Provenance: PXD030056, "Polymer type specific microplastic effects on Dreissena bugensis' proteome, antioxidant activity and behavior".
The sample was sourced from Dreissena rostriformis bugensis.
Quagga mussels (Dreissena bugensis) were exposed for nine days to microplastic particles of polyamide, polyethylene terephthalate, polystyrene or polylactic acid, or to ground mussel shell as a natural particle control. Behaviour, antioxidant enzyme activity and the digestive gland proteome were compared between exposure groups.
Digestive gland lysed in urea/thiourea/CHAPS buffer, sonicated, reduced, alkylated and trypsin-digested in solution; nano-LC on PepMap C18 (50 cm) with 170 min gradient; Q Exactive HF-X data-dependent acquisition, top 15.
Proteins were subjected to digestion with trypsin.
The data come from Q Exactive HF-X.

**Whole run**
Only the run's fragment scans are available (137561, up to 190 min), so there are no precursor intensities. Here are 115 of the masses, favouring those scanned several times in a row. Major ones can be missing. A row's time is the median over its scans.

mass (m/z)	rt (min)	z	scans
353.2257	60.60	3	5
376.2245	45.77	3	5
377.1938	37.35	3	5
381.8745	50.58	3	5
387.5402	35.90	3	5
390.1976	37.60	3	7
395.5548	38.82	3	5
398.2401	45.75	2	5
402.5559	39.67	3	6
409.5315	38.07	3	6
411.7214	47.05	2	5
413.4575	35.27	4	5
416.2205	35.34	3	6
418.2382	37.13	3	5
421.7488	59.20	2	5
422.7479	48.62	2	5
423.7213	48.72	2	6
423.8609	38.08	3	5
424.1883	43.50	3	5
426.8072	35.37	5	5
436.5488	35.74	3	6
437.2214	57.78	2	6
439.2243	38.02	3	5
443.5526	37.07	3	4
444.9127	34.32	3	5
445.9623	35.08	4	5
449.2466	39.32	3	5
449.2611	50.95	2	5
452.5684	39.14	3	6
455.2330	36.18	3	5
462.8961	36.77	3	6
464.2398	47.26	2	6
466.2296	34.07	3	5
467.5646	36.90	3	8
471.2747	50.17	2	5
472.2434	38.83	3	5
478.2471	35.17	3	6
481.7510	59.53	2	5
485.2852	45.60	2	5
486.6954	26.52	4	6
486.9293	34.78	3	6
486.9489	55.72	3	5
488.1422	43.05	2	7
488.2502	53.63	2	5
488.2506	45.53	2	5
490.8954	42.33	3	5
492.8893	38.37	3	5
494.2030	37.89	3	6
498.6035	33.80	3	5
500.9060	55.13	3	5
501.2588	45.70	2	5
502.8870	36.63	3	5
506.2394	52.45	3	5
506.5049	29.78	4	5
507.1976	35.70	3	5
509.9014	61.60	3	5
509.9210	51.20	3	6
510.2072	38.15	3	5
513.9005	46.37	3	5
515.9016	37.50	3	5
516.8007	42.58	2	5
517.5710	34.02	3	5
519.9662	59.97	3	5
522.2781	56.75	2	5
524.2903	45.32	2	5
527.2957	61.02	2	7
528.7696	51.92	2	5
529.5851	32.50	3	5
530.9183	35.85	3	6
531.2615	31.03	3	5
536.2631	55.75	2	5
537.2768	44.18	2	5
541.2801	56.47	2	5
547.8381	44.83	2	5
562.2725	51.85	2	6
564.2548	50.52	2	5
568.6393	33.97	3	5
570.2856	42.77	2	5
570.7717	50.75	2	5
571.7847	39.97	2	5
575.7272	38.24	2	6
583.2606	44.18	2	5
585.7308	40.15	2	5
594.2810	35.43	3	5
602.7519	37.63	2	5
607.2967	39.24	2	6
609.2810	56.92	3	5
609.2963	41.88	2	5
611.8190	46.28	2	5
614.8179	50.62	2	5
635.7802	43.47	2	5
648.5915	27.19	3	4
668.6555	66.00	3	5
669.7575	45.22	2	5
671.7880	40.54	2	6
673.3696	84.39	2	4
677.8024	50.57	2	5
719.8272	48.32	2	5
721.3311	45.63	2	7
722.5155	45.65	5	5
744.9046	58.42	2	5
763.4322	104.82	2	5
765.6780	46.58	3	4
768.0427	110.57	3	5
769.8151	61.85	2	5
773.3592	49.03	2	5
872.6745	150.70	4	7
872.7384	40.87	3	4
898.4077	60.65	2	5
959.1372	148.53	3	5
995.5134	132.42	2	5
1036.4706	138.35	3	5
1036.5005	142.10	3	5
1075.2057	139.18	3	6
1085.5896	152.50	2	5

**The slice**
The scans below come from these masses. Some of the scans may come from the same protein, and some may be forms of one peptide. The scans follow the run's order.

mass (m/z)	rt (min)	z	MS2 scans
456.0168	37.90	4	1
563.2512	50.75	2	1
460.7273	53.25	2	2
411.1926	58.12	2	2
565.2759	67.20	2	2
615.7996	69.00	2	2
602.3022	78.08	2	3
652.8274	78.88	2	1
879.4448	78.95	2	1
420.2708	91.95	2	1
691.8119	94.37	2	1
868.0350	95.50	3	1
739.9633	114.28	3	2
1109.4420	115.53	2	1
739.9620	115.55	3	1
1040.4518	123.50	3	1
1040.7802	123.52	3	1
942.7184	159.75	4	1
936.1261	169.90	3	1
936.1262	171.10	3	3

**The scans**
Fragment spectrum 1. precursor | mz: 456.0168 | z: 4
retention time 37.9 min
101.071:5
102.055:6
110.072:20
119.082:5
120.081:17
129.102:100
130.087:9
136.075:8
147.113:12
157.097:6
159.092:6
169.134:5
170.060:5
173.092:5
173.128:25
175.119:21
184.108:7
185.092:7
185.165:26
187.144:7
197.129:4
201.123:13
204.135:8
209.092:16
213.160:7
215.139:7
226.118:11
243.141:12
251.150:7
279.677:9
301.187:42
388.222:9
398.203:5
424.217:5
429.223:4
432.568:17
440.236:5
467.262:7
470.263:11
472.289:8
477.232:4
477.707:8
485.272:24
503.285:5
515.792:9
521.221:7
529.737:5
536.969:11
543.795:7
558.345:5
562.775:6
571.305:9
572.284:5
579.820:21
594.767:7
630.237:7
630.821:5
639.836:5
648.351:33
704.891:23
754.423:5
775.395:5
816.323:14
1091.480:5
What each peak is: nothing assigned
Possible sequences: not identified

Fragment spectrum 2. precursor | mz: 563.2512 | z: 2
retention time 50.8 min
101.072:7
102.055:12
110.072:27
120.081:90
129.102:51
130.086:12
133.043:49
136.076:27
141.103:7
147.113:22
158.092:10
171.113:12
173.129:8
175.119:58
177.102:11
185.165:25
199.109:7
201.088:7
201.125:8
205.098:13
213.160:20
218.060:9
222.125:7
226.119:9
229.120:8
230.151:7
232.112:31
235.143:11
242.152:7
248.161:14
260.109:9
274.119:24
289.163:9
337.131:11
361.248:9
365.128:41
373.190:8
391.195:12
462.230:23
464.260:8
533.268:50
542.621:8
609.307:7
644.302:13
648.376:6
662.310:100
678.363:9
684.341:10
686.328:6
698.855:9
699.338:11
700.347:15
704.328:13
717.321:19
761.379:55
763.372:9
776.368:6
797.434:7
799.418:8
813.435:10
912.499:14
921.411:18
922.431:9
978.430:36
What each peak is:
  662.310 y6
  120.081 F immonium
  175.119 y1
  761.379 y7
  533.268 y5
  133.043 C(cam) immonium
  365.128 b3
  978.430 y9
  462.230 y4
  921.411 y8
  205.098 b2
  644.302 y6-18
  102.055 E immonium
  391.195 y3
  177.102 a2
  337.131 a3
  158.092 y1-17
  218.060 int. GC[+57.0215]
  229.120 int. VE
  201.125 int. VE-28
  201.088 int. EA
Possible sequences: {"FGC[+57.0215]VEAATDR": "99%"}
Protein: Cathepsin B-like cysteine proteinase (DPMN_021154, A0A9D4SAV5, Dreissena polymorpha)

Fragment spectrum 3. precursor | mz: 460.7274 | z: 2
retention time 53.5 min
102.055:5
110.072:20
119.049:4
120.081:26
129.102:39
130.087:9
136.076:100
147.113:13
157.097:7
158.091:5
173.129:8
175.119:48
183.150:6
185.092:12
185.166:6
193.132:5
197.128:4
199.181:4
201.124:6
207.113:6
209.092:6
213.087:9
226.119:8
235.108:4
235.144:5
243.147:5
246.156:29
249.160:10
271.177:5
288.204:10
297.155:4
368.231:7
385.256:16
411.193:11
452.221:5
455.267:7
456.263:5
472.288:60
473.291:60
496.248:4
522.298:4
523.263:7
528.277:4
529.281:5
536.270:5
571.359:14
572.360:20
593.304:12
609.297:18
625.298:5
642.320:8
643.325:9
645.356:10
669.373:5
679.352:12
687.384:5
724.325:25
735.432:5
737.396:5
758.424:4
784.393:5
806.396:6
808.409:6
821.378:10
What each peak is:
  175.119 y1
  246.156 y2
  120.081 F immonium
  724.325 y6
  609.297 y5
  411.193 y7^2
  821.378 y7
  158.091 y1-17
  197.128 b2
Possible sequences: {"VPDTFDAR": "98%"}
Protein: Cathepsin B-like cysteine proteinase (DPMN_021154, A0A9D4SAV5, Dreissena polymorpha)

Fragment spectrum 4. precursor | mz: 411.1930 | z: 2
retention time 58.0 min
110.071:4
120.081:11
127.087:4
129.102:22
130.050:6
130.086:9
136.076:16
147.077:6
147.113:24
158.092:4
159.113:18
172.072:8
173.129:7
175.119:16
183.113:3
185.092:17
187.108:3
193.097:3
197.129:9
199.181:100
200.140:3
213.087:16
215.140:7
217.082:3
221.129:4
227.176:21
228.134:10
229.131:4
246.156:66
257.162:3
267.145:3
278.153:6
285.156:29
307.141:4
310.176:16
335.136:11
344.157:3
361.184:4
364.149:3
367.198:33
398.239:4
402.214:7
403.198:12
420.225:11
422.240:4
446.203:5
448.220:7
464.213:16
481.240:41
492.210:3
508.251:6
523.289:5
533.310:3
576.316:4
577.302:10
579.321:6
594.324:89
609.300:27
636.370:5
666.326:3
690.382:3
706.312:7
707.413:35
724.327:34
Against scan 3, this peptide measures about 99.07 Da lighter. Recurring here: scan 3's y1, y2, y5 and y6.
What each peak is:
  246.156 y2
  724.327 y6
  609.300 y5
  185.092 a2
  213.087 b2
  175.119 y1
  120.081 F immonium
  706.312 y6-18
  508.251 y4
  229.131 y2-17
  158.092 y1-17
  361.184 y3
  364.149 int. DTF
  344.157 y3-17
Possible sequences: {"PDTFDAR": "99%"}
Protein: Cathepsin B-like cysteine proteinase (DPMN_021154, A0A9D4SAV5, Dreissena polymorpha)

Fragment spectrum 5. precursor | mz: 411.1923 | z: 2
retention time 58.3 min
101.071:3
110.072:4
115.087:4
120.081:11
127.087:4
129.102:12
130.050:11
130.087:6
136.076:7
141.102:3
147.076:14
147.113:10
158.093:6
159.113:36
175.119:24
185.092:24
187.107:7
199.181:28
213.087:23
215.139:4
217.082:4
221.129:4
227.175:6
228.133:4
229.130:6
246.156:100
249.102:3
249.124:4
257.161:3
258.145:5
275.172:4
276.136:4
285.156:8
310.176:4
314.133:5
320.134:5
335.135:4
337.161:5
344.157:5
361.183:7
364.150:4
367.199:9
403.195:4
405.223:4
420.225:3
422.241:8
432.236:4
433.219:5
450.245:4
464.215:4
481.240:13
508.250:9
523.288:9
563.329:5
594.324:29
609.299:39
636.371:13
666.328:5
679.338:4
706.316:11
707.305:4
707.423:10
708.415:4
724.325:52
Same precursor as scan 4 and at about the same time. Recurring here: that scan's b2, y1, y2, y3, y4, y5 and y6.
What each peak is:
  246.156 y2
  724.325 y6
  609.299 y5
  185.092 a2
  175.119 y1
  213.087 b2
  120.081 F immonium
  706.316 y6-18
  508.250 y4
  361.183 y3
  158.093 y1-17
  229.130 y2-17
  314.133 b3
  344.157 y3-17
  221.129 int. TF-28
  707.305 y6-17
  364.150 int. DTF
  217.082 int. DT
  249.124 int. TF
Possible sequences: {"PDTFDAR": "99%"}
Protein: Cathepsin B-like cysteine proteinase (DPMN_021154, A0A9D4SAV5, Dreissena polymorpha)

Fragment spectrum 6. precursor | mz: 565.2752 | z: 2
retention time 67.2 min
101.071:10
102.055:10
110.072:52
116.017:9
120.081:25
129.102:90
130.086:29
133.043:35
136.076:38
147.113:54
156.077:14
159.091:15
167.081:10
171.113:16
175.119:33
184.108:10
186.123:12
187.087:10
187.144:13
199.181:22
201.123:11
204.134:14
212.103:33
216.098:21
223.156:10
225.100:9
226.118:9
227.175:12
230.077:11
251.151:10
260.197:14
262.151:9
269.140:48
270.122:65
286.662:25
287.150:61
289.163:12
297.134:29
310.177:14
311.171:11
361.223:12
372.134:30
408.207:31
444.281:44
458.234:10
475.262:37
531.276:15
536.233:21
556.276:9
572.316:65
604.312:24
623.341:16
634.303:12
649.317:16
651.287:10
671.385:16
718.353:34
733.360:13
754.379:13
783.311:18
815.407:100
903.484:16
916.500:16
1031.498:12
What each peak is:
  815.407 y7
  129.102 y1-18
  287.150 a2
  147.113 y1
  444.281 y4
  133.043 C(cam) immonium
  718.353 y6
  408.207 y7^2
  372.134 int. PNC[+57.0215]
  130.086 y1-17
  297.134 b2-18
  604.312 y5
  159.091 W immonium
  260.197 y2
  101.071 a1
  556.276 parent-18^2
Possible sequences: {"QWPNC[+57.0215]PSIK": "99%"}
Protein: Cathepsin B-like cysteine proteinase (DPMN_021154, A0A9D4SAV5, Dreissena polymorpha)

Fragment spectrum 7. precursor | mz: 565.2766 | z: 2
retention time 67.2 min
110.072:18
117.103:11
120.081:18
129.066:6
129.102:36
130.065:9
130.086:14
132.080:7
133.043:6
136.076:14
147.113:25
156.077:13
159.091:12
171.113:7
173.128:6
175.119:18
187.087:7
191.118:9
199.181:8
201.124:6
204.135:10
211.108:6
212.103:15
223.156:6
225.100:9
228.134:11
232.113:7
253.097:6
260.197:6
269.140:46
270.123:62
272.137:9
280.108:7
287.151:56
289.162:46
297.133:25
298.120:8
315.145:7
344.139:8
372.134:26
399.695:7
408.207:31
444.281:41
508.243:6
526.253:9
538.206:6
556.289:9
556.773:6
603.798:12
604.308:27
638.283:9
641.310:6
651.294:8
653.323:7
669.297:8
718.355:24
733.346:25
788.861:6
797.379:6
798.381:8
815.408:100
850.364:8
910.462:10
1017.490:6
Same precursor as scan 6 and at about the same time. Recurring here: that scan's y1, y2, y4, y5, y6, y7 and y7^2.
What each peak is:
  815.408 y7
  287.151 a2
  444.281 y4
  129.102 y1-18
  408.207 y7^2
  604.308 y5
  372.134 int. PNC[+57.0215]
  147.113 y1
  297.133 b2-18
  718.355 y6
  130.086 y1-17
  159.091 W immonium
  298.120 b2-17
  798.381 y7-17
  315.145 b2
  399.695 y7-17^2
  133.043 C(cam) immonium
  260.197 y2
Possible sequences: {"QWPNC[+57.0215]PSIK": "99%"}
Protein: Cathepsin B-like cysteine proteinase (DPMN_021154, A0A9D4SAV5, Dreissena polymorpha)

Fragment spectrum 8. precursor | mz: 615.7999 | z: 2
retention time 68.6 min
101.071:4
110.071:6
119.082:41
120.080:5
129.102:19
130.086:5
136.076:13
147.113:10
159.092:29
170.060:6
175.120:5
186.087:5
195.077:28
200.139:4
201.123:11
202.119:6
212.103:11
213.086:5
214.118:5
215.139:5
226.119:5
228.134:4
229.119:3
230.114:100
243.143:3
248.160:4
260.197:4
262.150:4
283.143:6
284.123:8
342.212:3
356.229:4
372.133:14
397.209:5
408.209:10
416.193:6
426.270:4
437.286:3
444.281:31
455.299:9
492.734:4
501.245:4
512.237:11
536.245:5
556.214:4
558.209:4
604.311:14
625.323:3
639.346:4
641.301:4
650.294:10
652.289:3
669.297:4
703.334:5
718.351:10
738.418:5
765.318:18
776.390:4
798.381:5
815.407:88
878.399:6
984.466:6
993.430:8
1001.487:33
Compared with scan 7, the neutral mass is about 101.05 Da heavier. Shared peaks include scan 7's y1, y2, y4, y5, y6, y7 and y7^2. Moved by the same mass: that scan's b2 to 416.193 (b3 here).
What each peak is:
  230.114 b2
  815.407 y7
  1001.487 y8
  444.281 y4
  159.092 W immonium
  129.102 y1-18
  372.133 int. PNC[+57.0215]
  604.311 y5
  212.103 b2-18
  201.123 int. SI
  718.351 y6
  147.113 y1
  408.209 y7^2
  202.119 a2
  984.466 y8-17
  416.193 b3
  130.086 y1-17
  798.381 y7-17
  213.086 b2-17
  669.297 int. PNC[+57.0215]PSI
  556.214 int. PNC[+57.0215]PS
  260.197 y2
  101.071 Q immonium
  501.245 y8^2
  558.209 int. WPNC[+57.0215]
  492.734 y8-17^2
  426.270 y4-18
Possible sequences: {"TQWPNC[+57.0215]PSIK": "99%"}
Protein: Cathepsin B-like cysteine proteinase (DPMN_021154, A0A9D4SAV5, Dreissena polymorpha)
Looks chimeric with: VNKLPGEIDIDNC[+57.0215]QTK, charge 3, m/z 615.31; its peaks: b2 214.118, y2 248.160, b3 342.212, b4 455.299, y5 650.294, b7 738.418, y6 765.318, y7 878.399, y8 993.430

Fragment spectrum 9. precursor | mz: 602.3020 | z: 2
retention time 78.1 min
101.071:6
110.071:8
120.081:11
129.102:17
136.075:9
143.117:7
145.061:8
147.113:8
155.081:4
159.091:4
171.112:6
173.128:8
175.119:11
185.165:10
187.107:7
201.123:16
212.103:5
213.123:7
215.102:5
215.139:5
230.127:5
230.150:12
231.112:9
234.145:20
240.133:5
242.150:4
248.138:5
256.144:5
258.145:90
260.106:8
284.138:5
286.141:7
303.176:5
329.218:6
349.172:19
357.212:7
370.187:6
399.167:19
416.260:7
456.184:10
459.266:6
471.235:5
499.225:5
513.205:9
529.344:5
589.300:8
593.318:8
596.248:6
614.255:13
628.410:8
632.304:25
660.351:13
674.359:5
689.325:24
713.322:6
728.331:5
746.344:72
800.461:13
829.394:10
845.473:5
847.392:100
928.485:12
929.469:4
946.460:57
What each peak is:
  847.392 y8
  258.145 b3
  746.344 y7
  946.460 y9
  632.304 y5
  689.325 y6
  234.145 y2
  399.167 int. PWD
  349.172 y3
  129.102 y1-18
  201.123 int. VT
  230.150 a3
  456.184 int. GPWD
  145.061 b2
  147.113 y1
  173.128 int. VT-28
  357.212 b4
  143.117 int. GI-28
  329.218 a4
  171.112 int. GI
  256.144 int. PW-28
  212.103 int. GGP
  240.133 b3-18
  728.331 y7-18
  284.138 int. PW
  159.091 W immonium
  155.081 int. GP
Possible sequences: {"SGIVTGGPWDSK": "99%"}
Protein: Cathepsin B-like cysteine proteinase (DPMN_021154, A0A9D4SAV5, Dreissena polymorpha)

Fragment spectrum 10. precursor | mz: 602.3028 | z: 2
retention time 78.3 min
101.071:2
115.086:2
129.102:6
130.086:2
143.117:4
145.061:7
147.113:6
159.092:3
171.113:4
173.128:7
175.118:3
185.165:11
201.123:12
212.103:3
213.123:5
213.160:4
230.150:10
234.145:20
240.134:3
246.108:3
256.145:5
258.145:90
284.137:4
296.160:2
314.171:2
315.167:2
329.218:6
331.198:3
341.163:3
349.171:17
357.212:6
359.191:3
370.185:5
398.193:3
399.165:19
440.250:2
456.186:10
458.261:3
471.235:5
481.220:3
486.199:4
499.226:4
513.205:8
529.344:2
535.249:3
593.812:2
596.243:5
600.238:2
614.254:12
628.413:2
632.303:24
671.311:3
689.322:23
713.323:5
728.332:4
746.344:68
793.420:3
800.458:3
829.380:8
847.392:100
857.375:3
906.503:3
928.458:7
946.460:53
Same precursor as scan 9 and at about the same time. Recurring here: that scan's y1, y2, y3, y5, y6, y7, y8 and y9.
What each peak is:
  847.392 y8
  258.145 b3
  746.344 y7
  946.460 y9
  632.303 y5
  689.322 y6
  234.145 y2
  399.165 int. PWD
  349.171 y3
  201.123 int. VT
  185.165 int. IV-28
  456.186 int. GPWD
  230.150 a3
  829.380 y8-18
  145.061 b2
  173.128 int. VT-28
  928.458 y9-18
  329.218 a4
  357.212 b4
  147.113 y1
  129.102 y1-18
  256.145 int. PW-28
  486.199 int. PWDS
  284.137 int. PW
  143.117 int. GI-28
  728.332 y7-18
  171.113 int. GI
  213.160 int. IV
  671.311 y6-18
  212.103 int. GGP
  535.249 y4
  458.261 b5
  240.134 b3-18
  159.092 W immonium
  130.086 y1-17
  440.250 b5-18
  315.167 int. VTGG
Possible sequences: {"SGIVTGGPWDSK": "99%"}
Protein: Cathepsin B-like cysteine proteinase (DPMN_021154, A0A9D4SAV5, Dreissena polymorpha)

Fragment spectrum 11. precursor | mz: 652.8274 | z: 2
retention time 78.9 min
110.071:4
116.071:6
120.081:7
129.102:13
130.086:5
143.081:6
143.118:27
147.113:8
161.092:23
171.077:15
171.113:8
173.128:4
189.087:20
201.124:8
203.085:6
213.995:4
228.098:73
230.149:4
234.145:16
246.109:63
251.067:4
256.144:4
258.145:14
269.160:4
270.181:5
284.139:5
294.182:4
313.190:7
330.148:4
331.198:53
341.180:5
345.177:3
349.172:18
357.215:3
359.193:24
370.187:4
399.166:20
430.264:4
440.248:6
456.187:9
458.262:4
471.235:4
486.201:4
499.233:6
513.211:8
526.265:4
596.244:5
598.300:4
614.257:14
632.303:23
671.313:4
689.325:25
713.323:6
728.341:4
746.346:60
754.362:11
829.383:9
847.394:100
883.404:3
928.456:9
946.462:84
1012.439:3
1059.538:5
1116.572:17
Against scan 10, this peptide measures about 101.05 Da heavier. Recurring here: scan 10's y1, y2, y3, y5, y6, y7, y8 and y9. Moved by the same mass: scan 10's b2 to 246.109 (b3 here), b3 to 359.193 (b4 here), b4 to 458.262 (b5 here).
What each peak is:
  847.394 y8
  946.462 y9
  228.098 b3-18
  246.109 b3
  746.346 y7
  331.198 a4
  143.118 int. GI-28
  689.325 y6
  359.193 b4
  632.303 y5
  161.092 a2
  189.087 b2
  399.166 int. PWD
  349.172 y3
  1116.572 y11
  234.145 y2
  171.077 b2-18
  258.145 int. SGI
  129.102 y1-18
  456.187 int. GPWD
  829.383 y8-18
  928.456 y9-18
  201.124 int. VT
  171.113 int. GI
  147.113 y1
  440.248 b5-18
  270.181 int. GIV
  284.139 int. PW
  341.180 b4-18
  130.086 y1-17
  1059.538 y10
  458.262 b5
  173.128 int. VT-28
  671.313 y6-18
  430.264 a5
  728.341 y7-18
  256.144 int. PW-28
  486.201 int. PWDS
  357.215 int. SGIV
Possible sequences: {"TSGIVTGGPWDSK": "99%"}
Protein: Cathepsin B-like cysteine proteinase (DPMN_021154, A0A9D4SAV5, Dreissena polymorpha)

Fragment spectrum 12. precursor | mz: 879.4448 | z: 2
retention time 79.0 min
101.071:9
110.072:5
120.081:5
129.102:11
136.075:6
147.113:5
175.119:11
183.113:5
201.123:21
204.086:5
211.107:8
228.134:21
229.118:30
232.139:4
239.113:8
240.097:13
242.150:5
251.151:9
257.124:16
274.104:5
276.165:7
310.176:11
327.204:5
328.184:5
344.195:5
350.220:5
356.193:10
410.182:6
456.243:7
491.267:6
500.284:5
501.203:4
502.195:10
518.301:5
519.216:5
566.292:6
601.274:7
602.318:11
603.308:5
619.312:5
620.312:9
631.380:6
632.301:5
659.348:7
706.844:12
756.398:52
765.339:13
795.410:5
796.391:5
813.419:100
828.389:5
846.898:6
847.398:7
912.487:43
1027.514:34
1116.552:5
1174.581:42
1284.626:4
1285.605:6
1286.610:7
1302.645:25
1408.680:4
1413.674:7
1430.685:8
What each peak is:
  813.419 y8
  756.398 y7
  912.487 y9
  1174.581 y11
  1027.514 y10
  229.118 b2
  1302.645 y12
  201.123 a2
  228.134 int. VQ
  257.124 int. QQ
  706.844 y13-18^2
  310.176 b3-18
  602.318 y5
  175.119 y1
  356.193 int. VQQ
  101.071 Q immonium
  1430.685 y13
  211.107 b2-18
  659.348 y6
  276.165 y2
  1413.674 y13-17
  1286.610 y12-17 M+1
  456.243 b4
  566.292 b5-18
  1285.605 y12-17
  828.389 b7-18
  120.081 F immonium
  796.391 y8-17
  795.410 y8-18
  327.204 int. VVQ
  519.216 int. QQFD
  328.184 b3
  1284.626 y12-18
Possible sequences: {"EVVQQFDVGPGPTQTR": "99%"}
Protein: VWFA domain-containing protein (DPMN_110612, A0A9D4KCQ4, Dreissena polymorpha)

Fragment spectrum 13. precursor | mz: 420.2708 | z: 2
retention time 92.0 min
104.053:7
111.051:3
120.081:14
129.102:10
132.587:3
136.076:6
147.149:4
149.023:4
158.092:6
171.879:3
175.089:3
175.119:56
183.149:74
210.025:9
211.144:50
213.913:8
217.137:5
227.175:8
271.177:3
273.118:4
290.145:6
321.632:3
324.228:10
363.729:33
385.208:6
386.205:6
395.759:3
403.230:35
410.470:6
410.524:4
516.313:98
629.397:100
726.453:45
What each peak is: nothing assigned
Possible sequences: unassigned

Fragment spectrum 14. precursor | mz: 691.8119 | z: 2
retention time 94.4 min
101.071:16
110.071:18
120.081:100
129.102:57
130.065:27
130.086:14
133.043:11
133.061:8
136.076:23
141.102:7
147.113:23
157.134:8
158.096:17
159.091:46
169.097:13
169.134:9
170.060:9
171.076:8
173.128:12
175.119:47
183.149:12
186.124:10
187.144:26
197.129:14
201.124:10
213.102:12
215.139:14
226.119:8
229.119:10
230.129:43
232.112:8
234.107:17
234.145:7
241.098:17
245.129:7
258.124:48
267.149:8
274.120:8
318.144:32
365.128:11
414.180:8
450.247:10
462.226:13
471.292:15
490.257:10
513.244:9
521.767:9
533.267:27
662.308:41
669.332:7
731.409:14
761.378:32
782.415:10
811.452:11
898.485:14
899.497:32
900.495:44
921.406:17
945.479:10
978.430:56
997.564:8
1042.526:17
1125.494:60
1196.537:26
Against scan 2, the neutral mass is about 257.12 Da heavier. The peaks in common include scan 2's y1, y4, y5, y6, y7 and y9.
What each peak is:
  120.081 F immonium
  1125.494 y10
  978.430 y9
  258.124 b2
  175.119 y1
  159.091 W immonium
  230.129 a2
  662.308 y6
  761.378 y7
  533.267 y5
  1196.537 y11
  462.226 y4
  365.128 int. FGC[+57.0215]
  133.043 C(cam) immonium
  229.119 int. VE
  201.124 int. VE-28
Possible sequences: {"WAFGC[+57.0215]VEAATDR": "99%"}
Protein: Cathepsin B-like cysteine proteinase (DPMN_021154, A0A9D4SAV5, Dreissena polymorpha)

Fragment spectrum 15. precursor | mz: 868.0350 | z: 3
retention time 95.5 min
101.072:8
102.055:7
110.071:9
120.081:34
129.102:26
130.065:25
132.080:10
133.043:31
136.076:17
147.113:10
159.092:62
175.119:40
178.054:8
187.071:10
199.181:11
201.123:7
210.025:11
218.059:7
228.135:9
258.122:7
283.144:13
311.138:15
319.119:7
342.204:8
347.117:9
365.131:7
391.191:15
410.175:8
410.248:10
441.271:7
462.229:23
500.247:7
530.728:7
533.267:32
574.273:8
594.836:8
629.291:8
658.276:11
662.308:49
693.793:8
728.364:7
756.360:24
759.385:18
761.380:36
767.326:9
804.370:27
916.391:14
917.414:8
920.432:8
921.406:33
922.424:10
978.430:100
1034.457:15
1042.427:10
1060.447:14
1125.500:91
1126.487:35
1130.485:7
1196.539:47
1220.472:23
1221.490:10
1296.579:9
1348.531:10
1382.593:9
Compared with scan 14, the neutral mass is about 1219.47 Da heavier. Shared peaks include scan 14's y1, y4, y5, y6, y7, y9, y10 and y11.
What each peak is:
  978.430 y9
  1125.500 y10
  159.092 W immonium
  662.308 y6
  1196.539 y11
  175.119 y1
  761.380 y7
  120.081 F immonium
  921.406 y8
  533.267 y5
  133.043 C(cam) immonium
  756.360 b7
  462.229 y4
  1220.472 b11
  391.191 y3
  1060.447 b10
  916.391 b8
  1042.427 b10-18
  347.117 int. C[+57.0215]W
  1382.593 y12
  101.072 Q immonium
  218.059 int. C[+57.0215]G
  728.364 a7
  500.247 b4
  201.123 a2
  258.122 int. WA
  530.728 b10^2
  102.055 a1
Possible sequences: {"EVRDQGAC[+57.0215]GSC[+57.0215]WAFGC[+57.0215]VEAATDR": "99%"}
Protein: Cathepsin B-like cysteine proteinase (DPMN_021154, A0A9D4SAV5, Dreissena polymorpha)

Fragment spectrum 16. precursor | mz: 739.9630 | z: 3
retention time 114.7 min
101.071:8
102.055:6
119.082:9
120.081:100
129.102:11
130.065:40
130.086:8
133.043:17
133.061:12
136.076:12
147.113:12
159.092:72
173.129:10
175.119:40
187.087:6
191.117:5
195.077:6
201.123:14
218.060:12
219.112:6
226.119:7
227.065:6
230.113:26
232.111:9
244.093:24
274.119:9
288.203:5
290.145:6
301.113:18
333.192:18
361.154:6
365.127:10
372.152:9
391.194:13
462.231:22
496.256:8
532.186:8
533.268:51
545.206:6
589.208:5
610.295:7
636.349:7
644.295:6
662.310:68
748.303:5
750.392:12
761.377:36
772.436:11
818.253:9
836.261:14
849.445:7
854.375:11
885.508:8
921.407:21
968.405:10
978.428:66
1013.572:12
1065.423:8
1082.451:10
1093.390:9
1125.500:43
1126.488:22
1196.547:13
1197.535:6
Compared with scan 15, this peptide measures about 384.22 Da lighter. The peaks in common include scan 15's y4, y5, y6, y7, y8, y9, y10 and y11. Shifted by that mass: that scan's b7 to 372.152 (b4 here), b8 to 532.186 (b5 here), b11 to 836.261 (b8 here).
What each peak is:
  120.081 F immonium
  159.092 W immonium
  662.310 y6
  978.428 y9
  533.268 y5
  1125.500 y10
  175.119 y1
  761.377 y7
  244.093 b2
  462.231 y4
  921.407 y8
  301.113 b3
  133.043 C(cam) immonium
  836.261 b8
  1196.547 y11
  391.194 y3
  218.060 int. C[+57.0215]G
  365.127 int. FGC[+57.0215]
  372.152 b4
  1093.390 b10
  818.253 b8-18
  101.071 Q immonium
  532.186 b5
  644.295 y6-18
  102.055 E immonium
  290.145 y2
  227.065 b2-17
  219.112 int. AF
  191.117 int. AF-28
  589.208 b6
Possible sequences: {"DQGAC[+57.0215]GSC[+57.0215]WAFGC[+57.0215]VEAATDR": "99%"}
Protein: Cathepsin B-like cysteine proteinase (DPMN_021154, A0A9D4SAV5, Dreissena polymorpha)

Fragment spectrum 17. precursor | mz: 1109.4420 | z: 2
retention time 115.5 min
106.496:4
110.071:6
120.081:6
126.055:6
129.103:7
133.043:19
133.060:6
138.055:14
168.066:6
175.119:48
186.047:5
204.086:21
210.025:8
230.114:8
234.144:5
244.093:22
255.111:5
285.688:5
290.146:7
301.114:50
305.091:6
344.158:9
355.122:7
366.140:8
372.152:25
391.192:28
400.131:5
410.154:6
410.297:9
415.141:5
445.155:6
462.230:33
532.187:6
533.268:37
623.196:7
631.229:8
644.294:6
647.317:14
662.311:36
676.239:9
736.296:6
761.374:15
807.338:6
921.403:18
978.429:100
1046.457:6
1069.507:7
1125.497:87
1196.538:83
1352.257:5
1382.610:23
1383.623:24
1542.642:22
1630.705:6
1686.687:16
Same neutral mass as scan 16, in a different charge state. Recurring here: that scan's y4, y5, y6, y7, y8, y9, y10 and y11.
What each peak is:
  978.429 y9
  1125.497 y10
  1196.538 y11
  301.114 b3
  175.119 y1
  533.268 y5
  662.311 y6
  462.230 y4
  391.192 y3
  372.152 b4
  1383.623 y12 M+1
  1382.610 y12
  244.093 b2
  1542.642 y13
  133.043 C(cam) immonium
  921.403 y8
  1686.687 y15
  761.374 y7
  676.239 b7
  344.158 a4
  355.122 b4-17
  290.146 y2
  532.187 b5
  644.294 y6-18
  305.091 int. C[+57.0215]GS
  120.081 F immonium
Possible sequences: {"DQGAC[+57.0215]GSC[+57.0215]WAFGC[+57.0215]VEAATDR": "99%"}
Protein: Cathepsin B-like cysteine proteinase (DPMN_021154, A0A9D4SAV5, Dreissena polymorpha)

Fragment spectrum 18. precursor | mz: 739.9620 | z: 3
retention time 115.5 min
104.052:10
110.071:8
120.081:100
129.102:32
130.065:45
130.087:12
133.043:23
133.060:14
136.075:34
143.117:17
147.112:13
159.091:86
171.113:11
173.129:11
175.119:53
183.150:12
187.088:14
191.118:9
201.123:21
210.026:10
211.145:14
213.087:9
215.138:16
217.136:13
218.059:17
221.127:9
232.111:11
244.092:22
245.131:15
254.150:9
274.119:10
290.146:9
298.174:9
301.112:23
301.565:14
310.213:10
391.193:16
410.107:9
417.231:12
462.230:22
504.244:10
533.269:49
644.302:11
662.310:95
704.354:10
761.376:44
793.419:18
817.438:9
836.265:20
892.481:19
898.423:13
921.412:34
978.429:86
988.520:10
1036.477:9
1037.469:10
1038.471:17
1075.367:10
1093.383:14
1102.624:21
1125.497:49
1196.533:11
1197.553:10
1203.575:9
The same precursor as scan 16. Recurring here: scan 16's y4, y5, y6, y7, y8, y9, y10 and y11.
What each peak is:
  120.081 F immonium
  662.310 y6
  159.091 W immonium
  978.429 y9
  175.119 y1
  533.269 y5
  1125.497 y10
  761.376 y7
  921.412 y8
  301.112 b3
  133.043 C(cam) immonium
  462.230 y4
  244.092 b2
  836.265 b8
  218.059 int. C[+57.0215]G
  391.193 y3
  1093.383 b10
  1196.533 y11
  644.302 y6-18
  1075.367 b10-18
  290.146 y2
Possible sequences: {"DQGAC[+57.0215]GSC[+57.0215]WAFGC[+57.0215]VEAATDR": "99%"}
Protein: Cathepsin B-like cysteine proteinase (DPMN_021154, A0A9D4SAV5, Dreissena polymorpha)

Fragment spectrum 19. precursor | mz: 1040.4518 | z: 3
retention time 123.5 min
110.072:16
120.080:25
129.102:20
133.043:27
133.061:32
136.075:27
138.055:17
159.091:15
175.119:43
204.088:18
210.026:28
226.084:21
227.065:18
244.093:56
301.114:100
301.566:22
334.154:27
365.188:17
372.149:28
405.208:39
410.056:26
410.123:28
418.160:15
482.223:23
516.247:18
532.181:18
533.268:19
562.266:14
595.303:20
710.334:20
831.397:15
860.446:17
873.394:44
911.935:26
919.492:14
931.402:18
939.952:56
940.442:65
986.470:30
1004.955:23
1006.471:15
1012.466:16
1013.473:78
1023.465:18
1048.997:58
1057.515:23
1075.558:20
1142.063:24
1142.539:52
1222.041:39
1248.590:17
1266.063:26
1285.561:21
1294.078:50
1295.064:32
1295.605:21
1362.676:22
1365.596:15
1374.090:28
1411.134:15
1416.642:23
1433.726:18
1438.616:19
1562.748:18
What each peak is:
  301.114 b3
  1013.473 y18^2
  1048.997 y19^2
  939.952 y17^2
  244.093 b2
  1294.078 y23^2
  1222.041 y21^2
  405.208 y4
  372.149 b4
  1374.090 y24^2
  133.043 C(cam) immonium
  120.080 F immonium
  1004.955 y18-17^2
  1362.676 y12
  1285.561 y23-17^2
  226.084 b2-18
  129.102 y1-18
  1075.558 y9
  533.268 y5
  532.181 b5
  227.065 b2-17
  516.247 y5-17
  1562.748 y14
  1433.726 y13
  159.091 W immonium
  1365.596 y24-17^2
Possible sequences: {"DQGAC[+57.0215]GSC[+57.0215]WAFGC[+57.0215]VEAATDRIC[+57.0215]IQSNGK with an M+1 precursor": "99%"}
Protein: Cathepsin B-like cysteine proteinase (DPMN_021154, A0A9D4SAV5, Dreissena polymorpha)

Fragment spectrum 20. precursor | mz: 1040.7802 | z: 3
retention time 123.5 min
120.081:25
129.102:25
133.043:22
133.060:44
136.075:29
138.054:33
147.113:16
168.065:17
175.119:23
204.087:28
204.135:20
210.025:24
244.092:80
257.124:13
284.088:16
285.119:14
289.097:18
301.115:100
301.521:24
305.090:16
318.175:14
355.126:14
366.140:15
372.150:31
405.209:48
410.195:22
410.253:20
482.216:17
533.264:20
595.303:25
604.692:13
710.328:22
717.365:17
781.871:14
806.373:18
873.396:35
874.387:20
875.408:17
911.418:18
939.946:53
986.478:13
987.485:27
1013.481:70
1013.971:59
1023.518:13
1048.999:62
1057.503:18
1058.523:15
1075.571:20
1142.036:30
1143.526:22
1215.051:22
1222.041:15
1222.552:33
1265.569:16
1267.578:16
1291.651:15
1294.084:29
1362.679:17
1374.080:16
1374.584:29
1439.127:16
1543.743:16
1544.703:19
What each peak is:
  301.115 b3
  244.092 b2
  1013.481 y18^2
  1048.999 y19^2
  939.946 y17^2
  405.209 y4
  1222.552 y21^2 M+1
  372.150 b4
  1142.036 y20^2
  1374.584 y24^2 M+1
  1294.084 y23^2
  120.081 F immonium
  129.102 y1-18
  133.043 C(cam) immonium
  533.264 y5
  204.135 y2
  1075.571 y9
  806.373 y7
  911.418 y16^2
  289.097 int. GAC[+57.0215]
  1362.679 y12
  717.365 y13^2
  284.088 b3-17
  1265.569 y22^2
  305.090 int. C[+57.0215]GS
  147.113 y1
  1374.080 y24^2
  1291.651 y11
  1058.523 y9-17
  1222.041 y21^2
  355.126 b4-17
  781.871 y14^2
  318.175 y3
  257.124 int. QGA
Possible sequences: {"DQGAC[+57.0215]GSC[+57.0215]WAFGC[+57.0215]VEAATDRIC[+57.0215]IQSNGK with an M+2 precursor": "99%"}
Protein: Cathepsin B-like cysteine proteinase (DPMN_021154, A0A9D4SAV5, Dreissena polymorpha)

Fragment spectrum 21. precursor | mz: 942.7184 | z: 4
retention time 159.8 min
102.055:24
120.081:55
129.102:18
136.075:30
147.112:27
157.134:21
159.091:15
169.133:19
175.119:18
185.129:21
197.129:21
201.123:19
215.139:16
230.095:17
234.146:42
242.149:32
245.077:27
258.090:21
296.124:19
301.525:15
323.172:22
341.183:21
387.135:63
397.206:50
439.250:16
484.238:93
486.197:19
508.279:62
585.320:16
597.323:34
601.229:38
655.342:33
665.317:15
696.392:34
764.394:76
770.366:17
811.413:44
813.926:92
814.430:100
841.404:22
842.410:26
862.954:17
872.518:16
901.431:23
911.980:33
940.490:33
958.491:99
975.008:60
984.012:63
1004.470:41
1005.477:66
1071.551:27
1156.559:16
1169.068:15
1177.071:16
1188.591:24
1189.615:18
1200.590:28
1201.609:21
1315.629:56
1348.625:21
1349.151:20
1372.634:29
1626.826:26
What each peak is:
  508.279 y4
  120.081 F immonium
  1004.470 y8
  655.342 y5
  136.075 Y immonium
  1200.590 b24-17^2
  147.112 y1
  102.055 E immonium
  901.431 y16-17^2
  841.404 y7
  129.102 y1-18
  770.366 y6
Possible sequences: {"SAYAVN[+0.9840]GVAKIQTEIMTNGPVEAAFTVYADFPTYK": "30%", "SAYAVNGVAKIQTEIMTN[+0.9840]GPVEAAFTVYADFPTYK": "20%", "SAYAVNGVAKIQTEIMTNGPVEAAFTVYADFPTYK with an M+1 precursor": "5%", "something else": "45%"}
A deamidated peptide is hard to tell from a heavier isotope of the unmodified one.
Protein: Cathepsin B-like cysteine proteinase (DPMN_021154, A0A9D4SAV5, Dreissena polymorpha), if the peptide is right

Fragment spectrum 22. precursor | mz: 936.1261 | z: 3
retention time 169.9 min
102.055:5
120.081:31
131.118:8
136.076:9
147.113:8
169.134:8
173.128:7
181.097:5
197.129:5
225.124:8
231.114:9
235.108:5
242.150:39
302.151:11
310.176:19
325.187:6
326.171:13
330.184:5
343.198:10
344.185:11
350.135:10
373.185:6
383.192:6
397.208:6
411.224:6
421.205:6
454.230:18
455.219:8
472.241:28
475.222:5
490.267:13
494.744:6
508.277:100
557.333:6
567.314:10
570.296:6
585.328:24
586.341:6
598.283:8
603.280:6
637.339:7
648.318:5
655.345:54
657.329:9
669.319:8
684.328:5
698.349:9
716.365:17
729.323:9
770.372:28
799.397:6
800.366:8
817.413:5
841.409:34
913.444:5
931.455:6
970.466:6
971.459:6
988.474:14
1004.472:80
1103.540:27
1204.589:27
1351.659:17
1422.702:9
What each peak is:
  508.277 y4
  1004.472 y8
  655.345 y5
  242.150 b2
  841.409 y7
  120.081 F immonium
  472.241 b4
  770.372 y6
  1204.589 y10
  1103.540 y9
  585.328 b5
  310.176 y2
  454.230 b4-18
  716.365 b6
  1351.659 y11
  988.474 b9
  490.267 y4-18
  326.171 b3-17
  343.198 b3
  567.314 b5-18
  350.135 int. YAD
  136.076 Y immonium
  1422.702 y12
  698.349 b6-18
  169.134 int. PV-28
  225.124 b2-17
  147.113 y1
  455.219 b4-17
  637.339 y5-18
  397.208 int. PVEA
  971.459 b9-17
  799.397 b7-18
  970.466 b9-18
  383.192 int. GPVE
  557.333 a5
  411.224 y3
  931.455 b8
  325.187 b3-18
  421.205 y7^2
  197.129 int. PV
  913.444 b8-18
  235.108 int. YA
  817.413 b7
  475.222 int. TEIM
  102.055 E immonium
Possible sequences: {"IQTEIMTNGPVEAAFTVYADFPTYK": "99%"}
Protein: Cathepsin B-like cysteine proteinase (DPMN_021154, A0A9D4SAV5, Dreissena polymorpha)

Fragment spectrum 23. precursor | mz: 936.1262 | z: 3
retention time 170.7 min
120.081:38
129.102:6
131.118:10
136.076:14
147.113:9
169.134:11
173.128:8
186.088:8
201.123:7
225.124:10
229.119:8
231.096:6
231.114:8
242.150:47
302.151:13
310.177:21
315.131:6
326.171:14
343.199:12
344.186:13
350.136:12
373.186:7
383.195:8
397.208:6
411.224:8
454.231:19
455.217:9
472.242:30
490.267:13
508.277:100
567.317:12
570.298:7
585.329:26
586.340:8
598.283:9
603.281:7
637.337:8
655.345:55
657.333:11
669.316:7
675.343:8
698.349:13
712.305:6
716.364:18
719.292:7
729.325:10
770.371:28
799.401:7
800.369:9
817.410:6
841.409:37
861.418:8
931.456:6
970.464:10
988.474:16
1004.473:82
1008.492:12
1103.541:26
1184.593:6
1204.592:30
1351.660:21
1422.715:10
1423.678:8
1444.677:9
The same precursor as scan 22. Recurring here: that scan's y4, y5, y6, y7, y8, y9, y10 and y11.
What each peak is:
  508.277 y4
  1004.473 y8
  655.345 y5
  242.150 b2
  120.081 F immonium
  841.409 y7
  472.242 b4
  1204.592 y10
  770.371 y6
  585.329 b5
  1103.541 y9
  1351.660 y11
  310.177 y2
  454.231 b4-18
  716.364 b6
  988.474 b9
  326.171 b3-17
  136.076 Y immonium
  698.349 b6-18
  490.267 y4-18
  343.199 b3
  567.317 b5-18
  350.136 int. YAD
  970.464 b9-18
  225.124 b2-17
  147.113 y1
  455.217 b4-17
  229.119 int. VE
  861.418 y15^2
  411.224 y3
  383.195 int. GPVE
  637.337 y5-18
  173.128 int. TV-28
  201.123 int. TV
  799.401 b7-18
  129.102 y1-18
  397.208 int. PVEA
  817.410 b7
  1184.593 b11
  931.456 b8
  231.096 int. TE
Possible sequences: {"IQTEIMTNGPVEAAFTVYADFPTYK": "99%"}
Protein: Cathepsin B-like cysteine proteinase (DPMN_021154, A0A9D4SAV5, Dreissena polymorpha)

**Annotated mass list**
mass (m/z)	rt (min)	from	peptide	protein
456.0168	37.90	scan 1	unknown	-
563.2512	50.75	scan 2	FGC[+57.0215]VEAATDR	Cathepsin B-like cysteine proteinase (A0A9D4SAV5)
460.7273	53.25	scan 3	VPDTFDAR	Cathepsin B-like cysteine proteinase (A0A9D4SAV5)
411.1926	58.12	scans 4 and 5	PDTFDAR	Cathepsin B-like cysteine proteinase (A0A9D4SAV5)
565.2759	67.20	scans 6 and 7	QWPNC[+57.0215]PSIK	Cathepsin B-like cysteine proteinase (A0A9D4SAV5)
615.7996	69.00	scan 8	TQWPNC[+57.0215]PSIK	Cathepsin B-like cysteine proteinase (A0A9D4SAV5)
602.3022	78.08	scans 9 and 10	SGIVTGGPWDSK	Cathepsin B-like cysteine proteinase (A0A9D4SAV5)
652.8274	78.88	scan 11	TSGIVTGGPWDSK	Cathepsin B-like cysteine proteinase (A0A9D4SAV5)
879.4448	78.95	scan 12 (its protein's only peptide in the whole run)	EVVQQFDVGPGPTQTR	VWFA domain-containing protein (A0A9D4KCQ4) (rests on one peptide)
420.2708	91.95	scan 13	unknown	-
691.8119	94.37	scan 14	WAFGC[+57.0215]VEAATDR	Cathepsin B-like cysteine proteinase (A0A9D4SAV5)
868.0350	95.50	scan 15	EVRDQGAC[+57.0215]GSC[+57.0215]WAFGC[+57.0215]VEAATDR	Cathepsin B-like cysteine proteinase (A0A9D4SAV5)
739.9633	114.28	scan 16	DQGAC[+57.0215]GSC[+57.0215]WAFGC[+57.0215]VEAATDR	Cathepsin B-like cysteine proteinase (A0A9D4SAV5)
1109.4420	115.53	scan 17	DQGAC[+57.0215]GSC[+57.0215]WAFGC[+57.0215]VEAATDR	Cathepsin B-like cysteine proteinase (A0A9D4SAV5)
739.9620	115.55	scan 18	DQGAC[+57.0215]GSC[+57.0215]WAFGC[+57.0215]VEAATDR	Cathepsin B-like cysteine proteinase (A0A9D4SAV5)
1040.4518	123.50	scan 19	DQGAC[+57.0215]GSC[+57.0215]WAFGC[+57.0215]VEAATDRIC[+57.0215]IQSNGK with an M+1 precursor	Cathepsin B-like cysteine proteinase (A0A9D4SAV5)
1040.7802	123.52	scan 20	DQGAC[+57.0215]GSC[+57.0215]WAFGC[+57.0215]VEAATDRIC[+57.0215]IQSNGK with an M+2 precursor	Cathepsin B-like cysteine proteinase (A0A9D4SAV5)
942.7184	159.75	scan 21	SAYAVN[+0.9840]GVAKIQTEIMTNGPVEAAFTVYADFPTYK (only a guess)	Cathepsin B-like cysteine proteinase (A0A9D4SAV5), if the peptide is right
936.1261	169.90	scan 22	IQTEIMTNGPVEAAFTVYADFPTYK	Cathepsin B-like cysteine proteinase (A0A9D4SAV5)
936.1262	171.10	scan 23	IQTEIMTNGPVEAAFTVYADFPTYK	Cathepsin B-like cysteine proteinase (A0A9D4SAV5)

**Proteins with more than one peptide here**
- Scans 2, 3, 4, 5, 6, 7, 8, 9, 10, 11, 14, 15, 16, 17, 18, 19, 20, 22 and 23: 12 peptides of Cathepsin B-like cysteine proteinase (DPMN_021154, A0A9D4SAV5, Dreissena polymorpha). These scans cover residues 85-133, 168-180 and 242-266 of its 336 residues. Scan 21 may belong here too.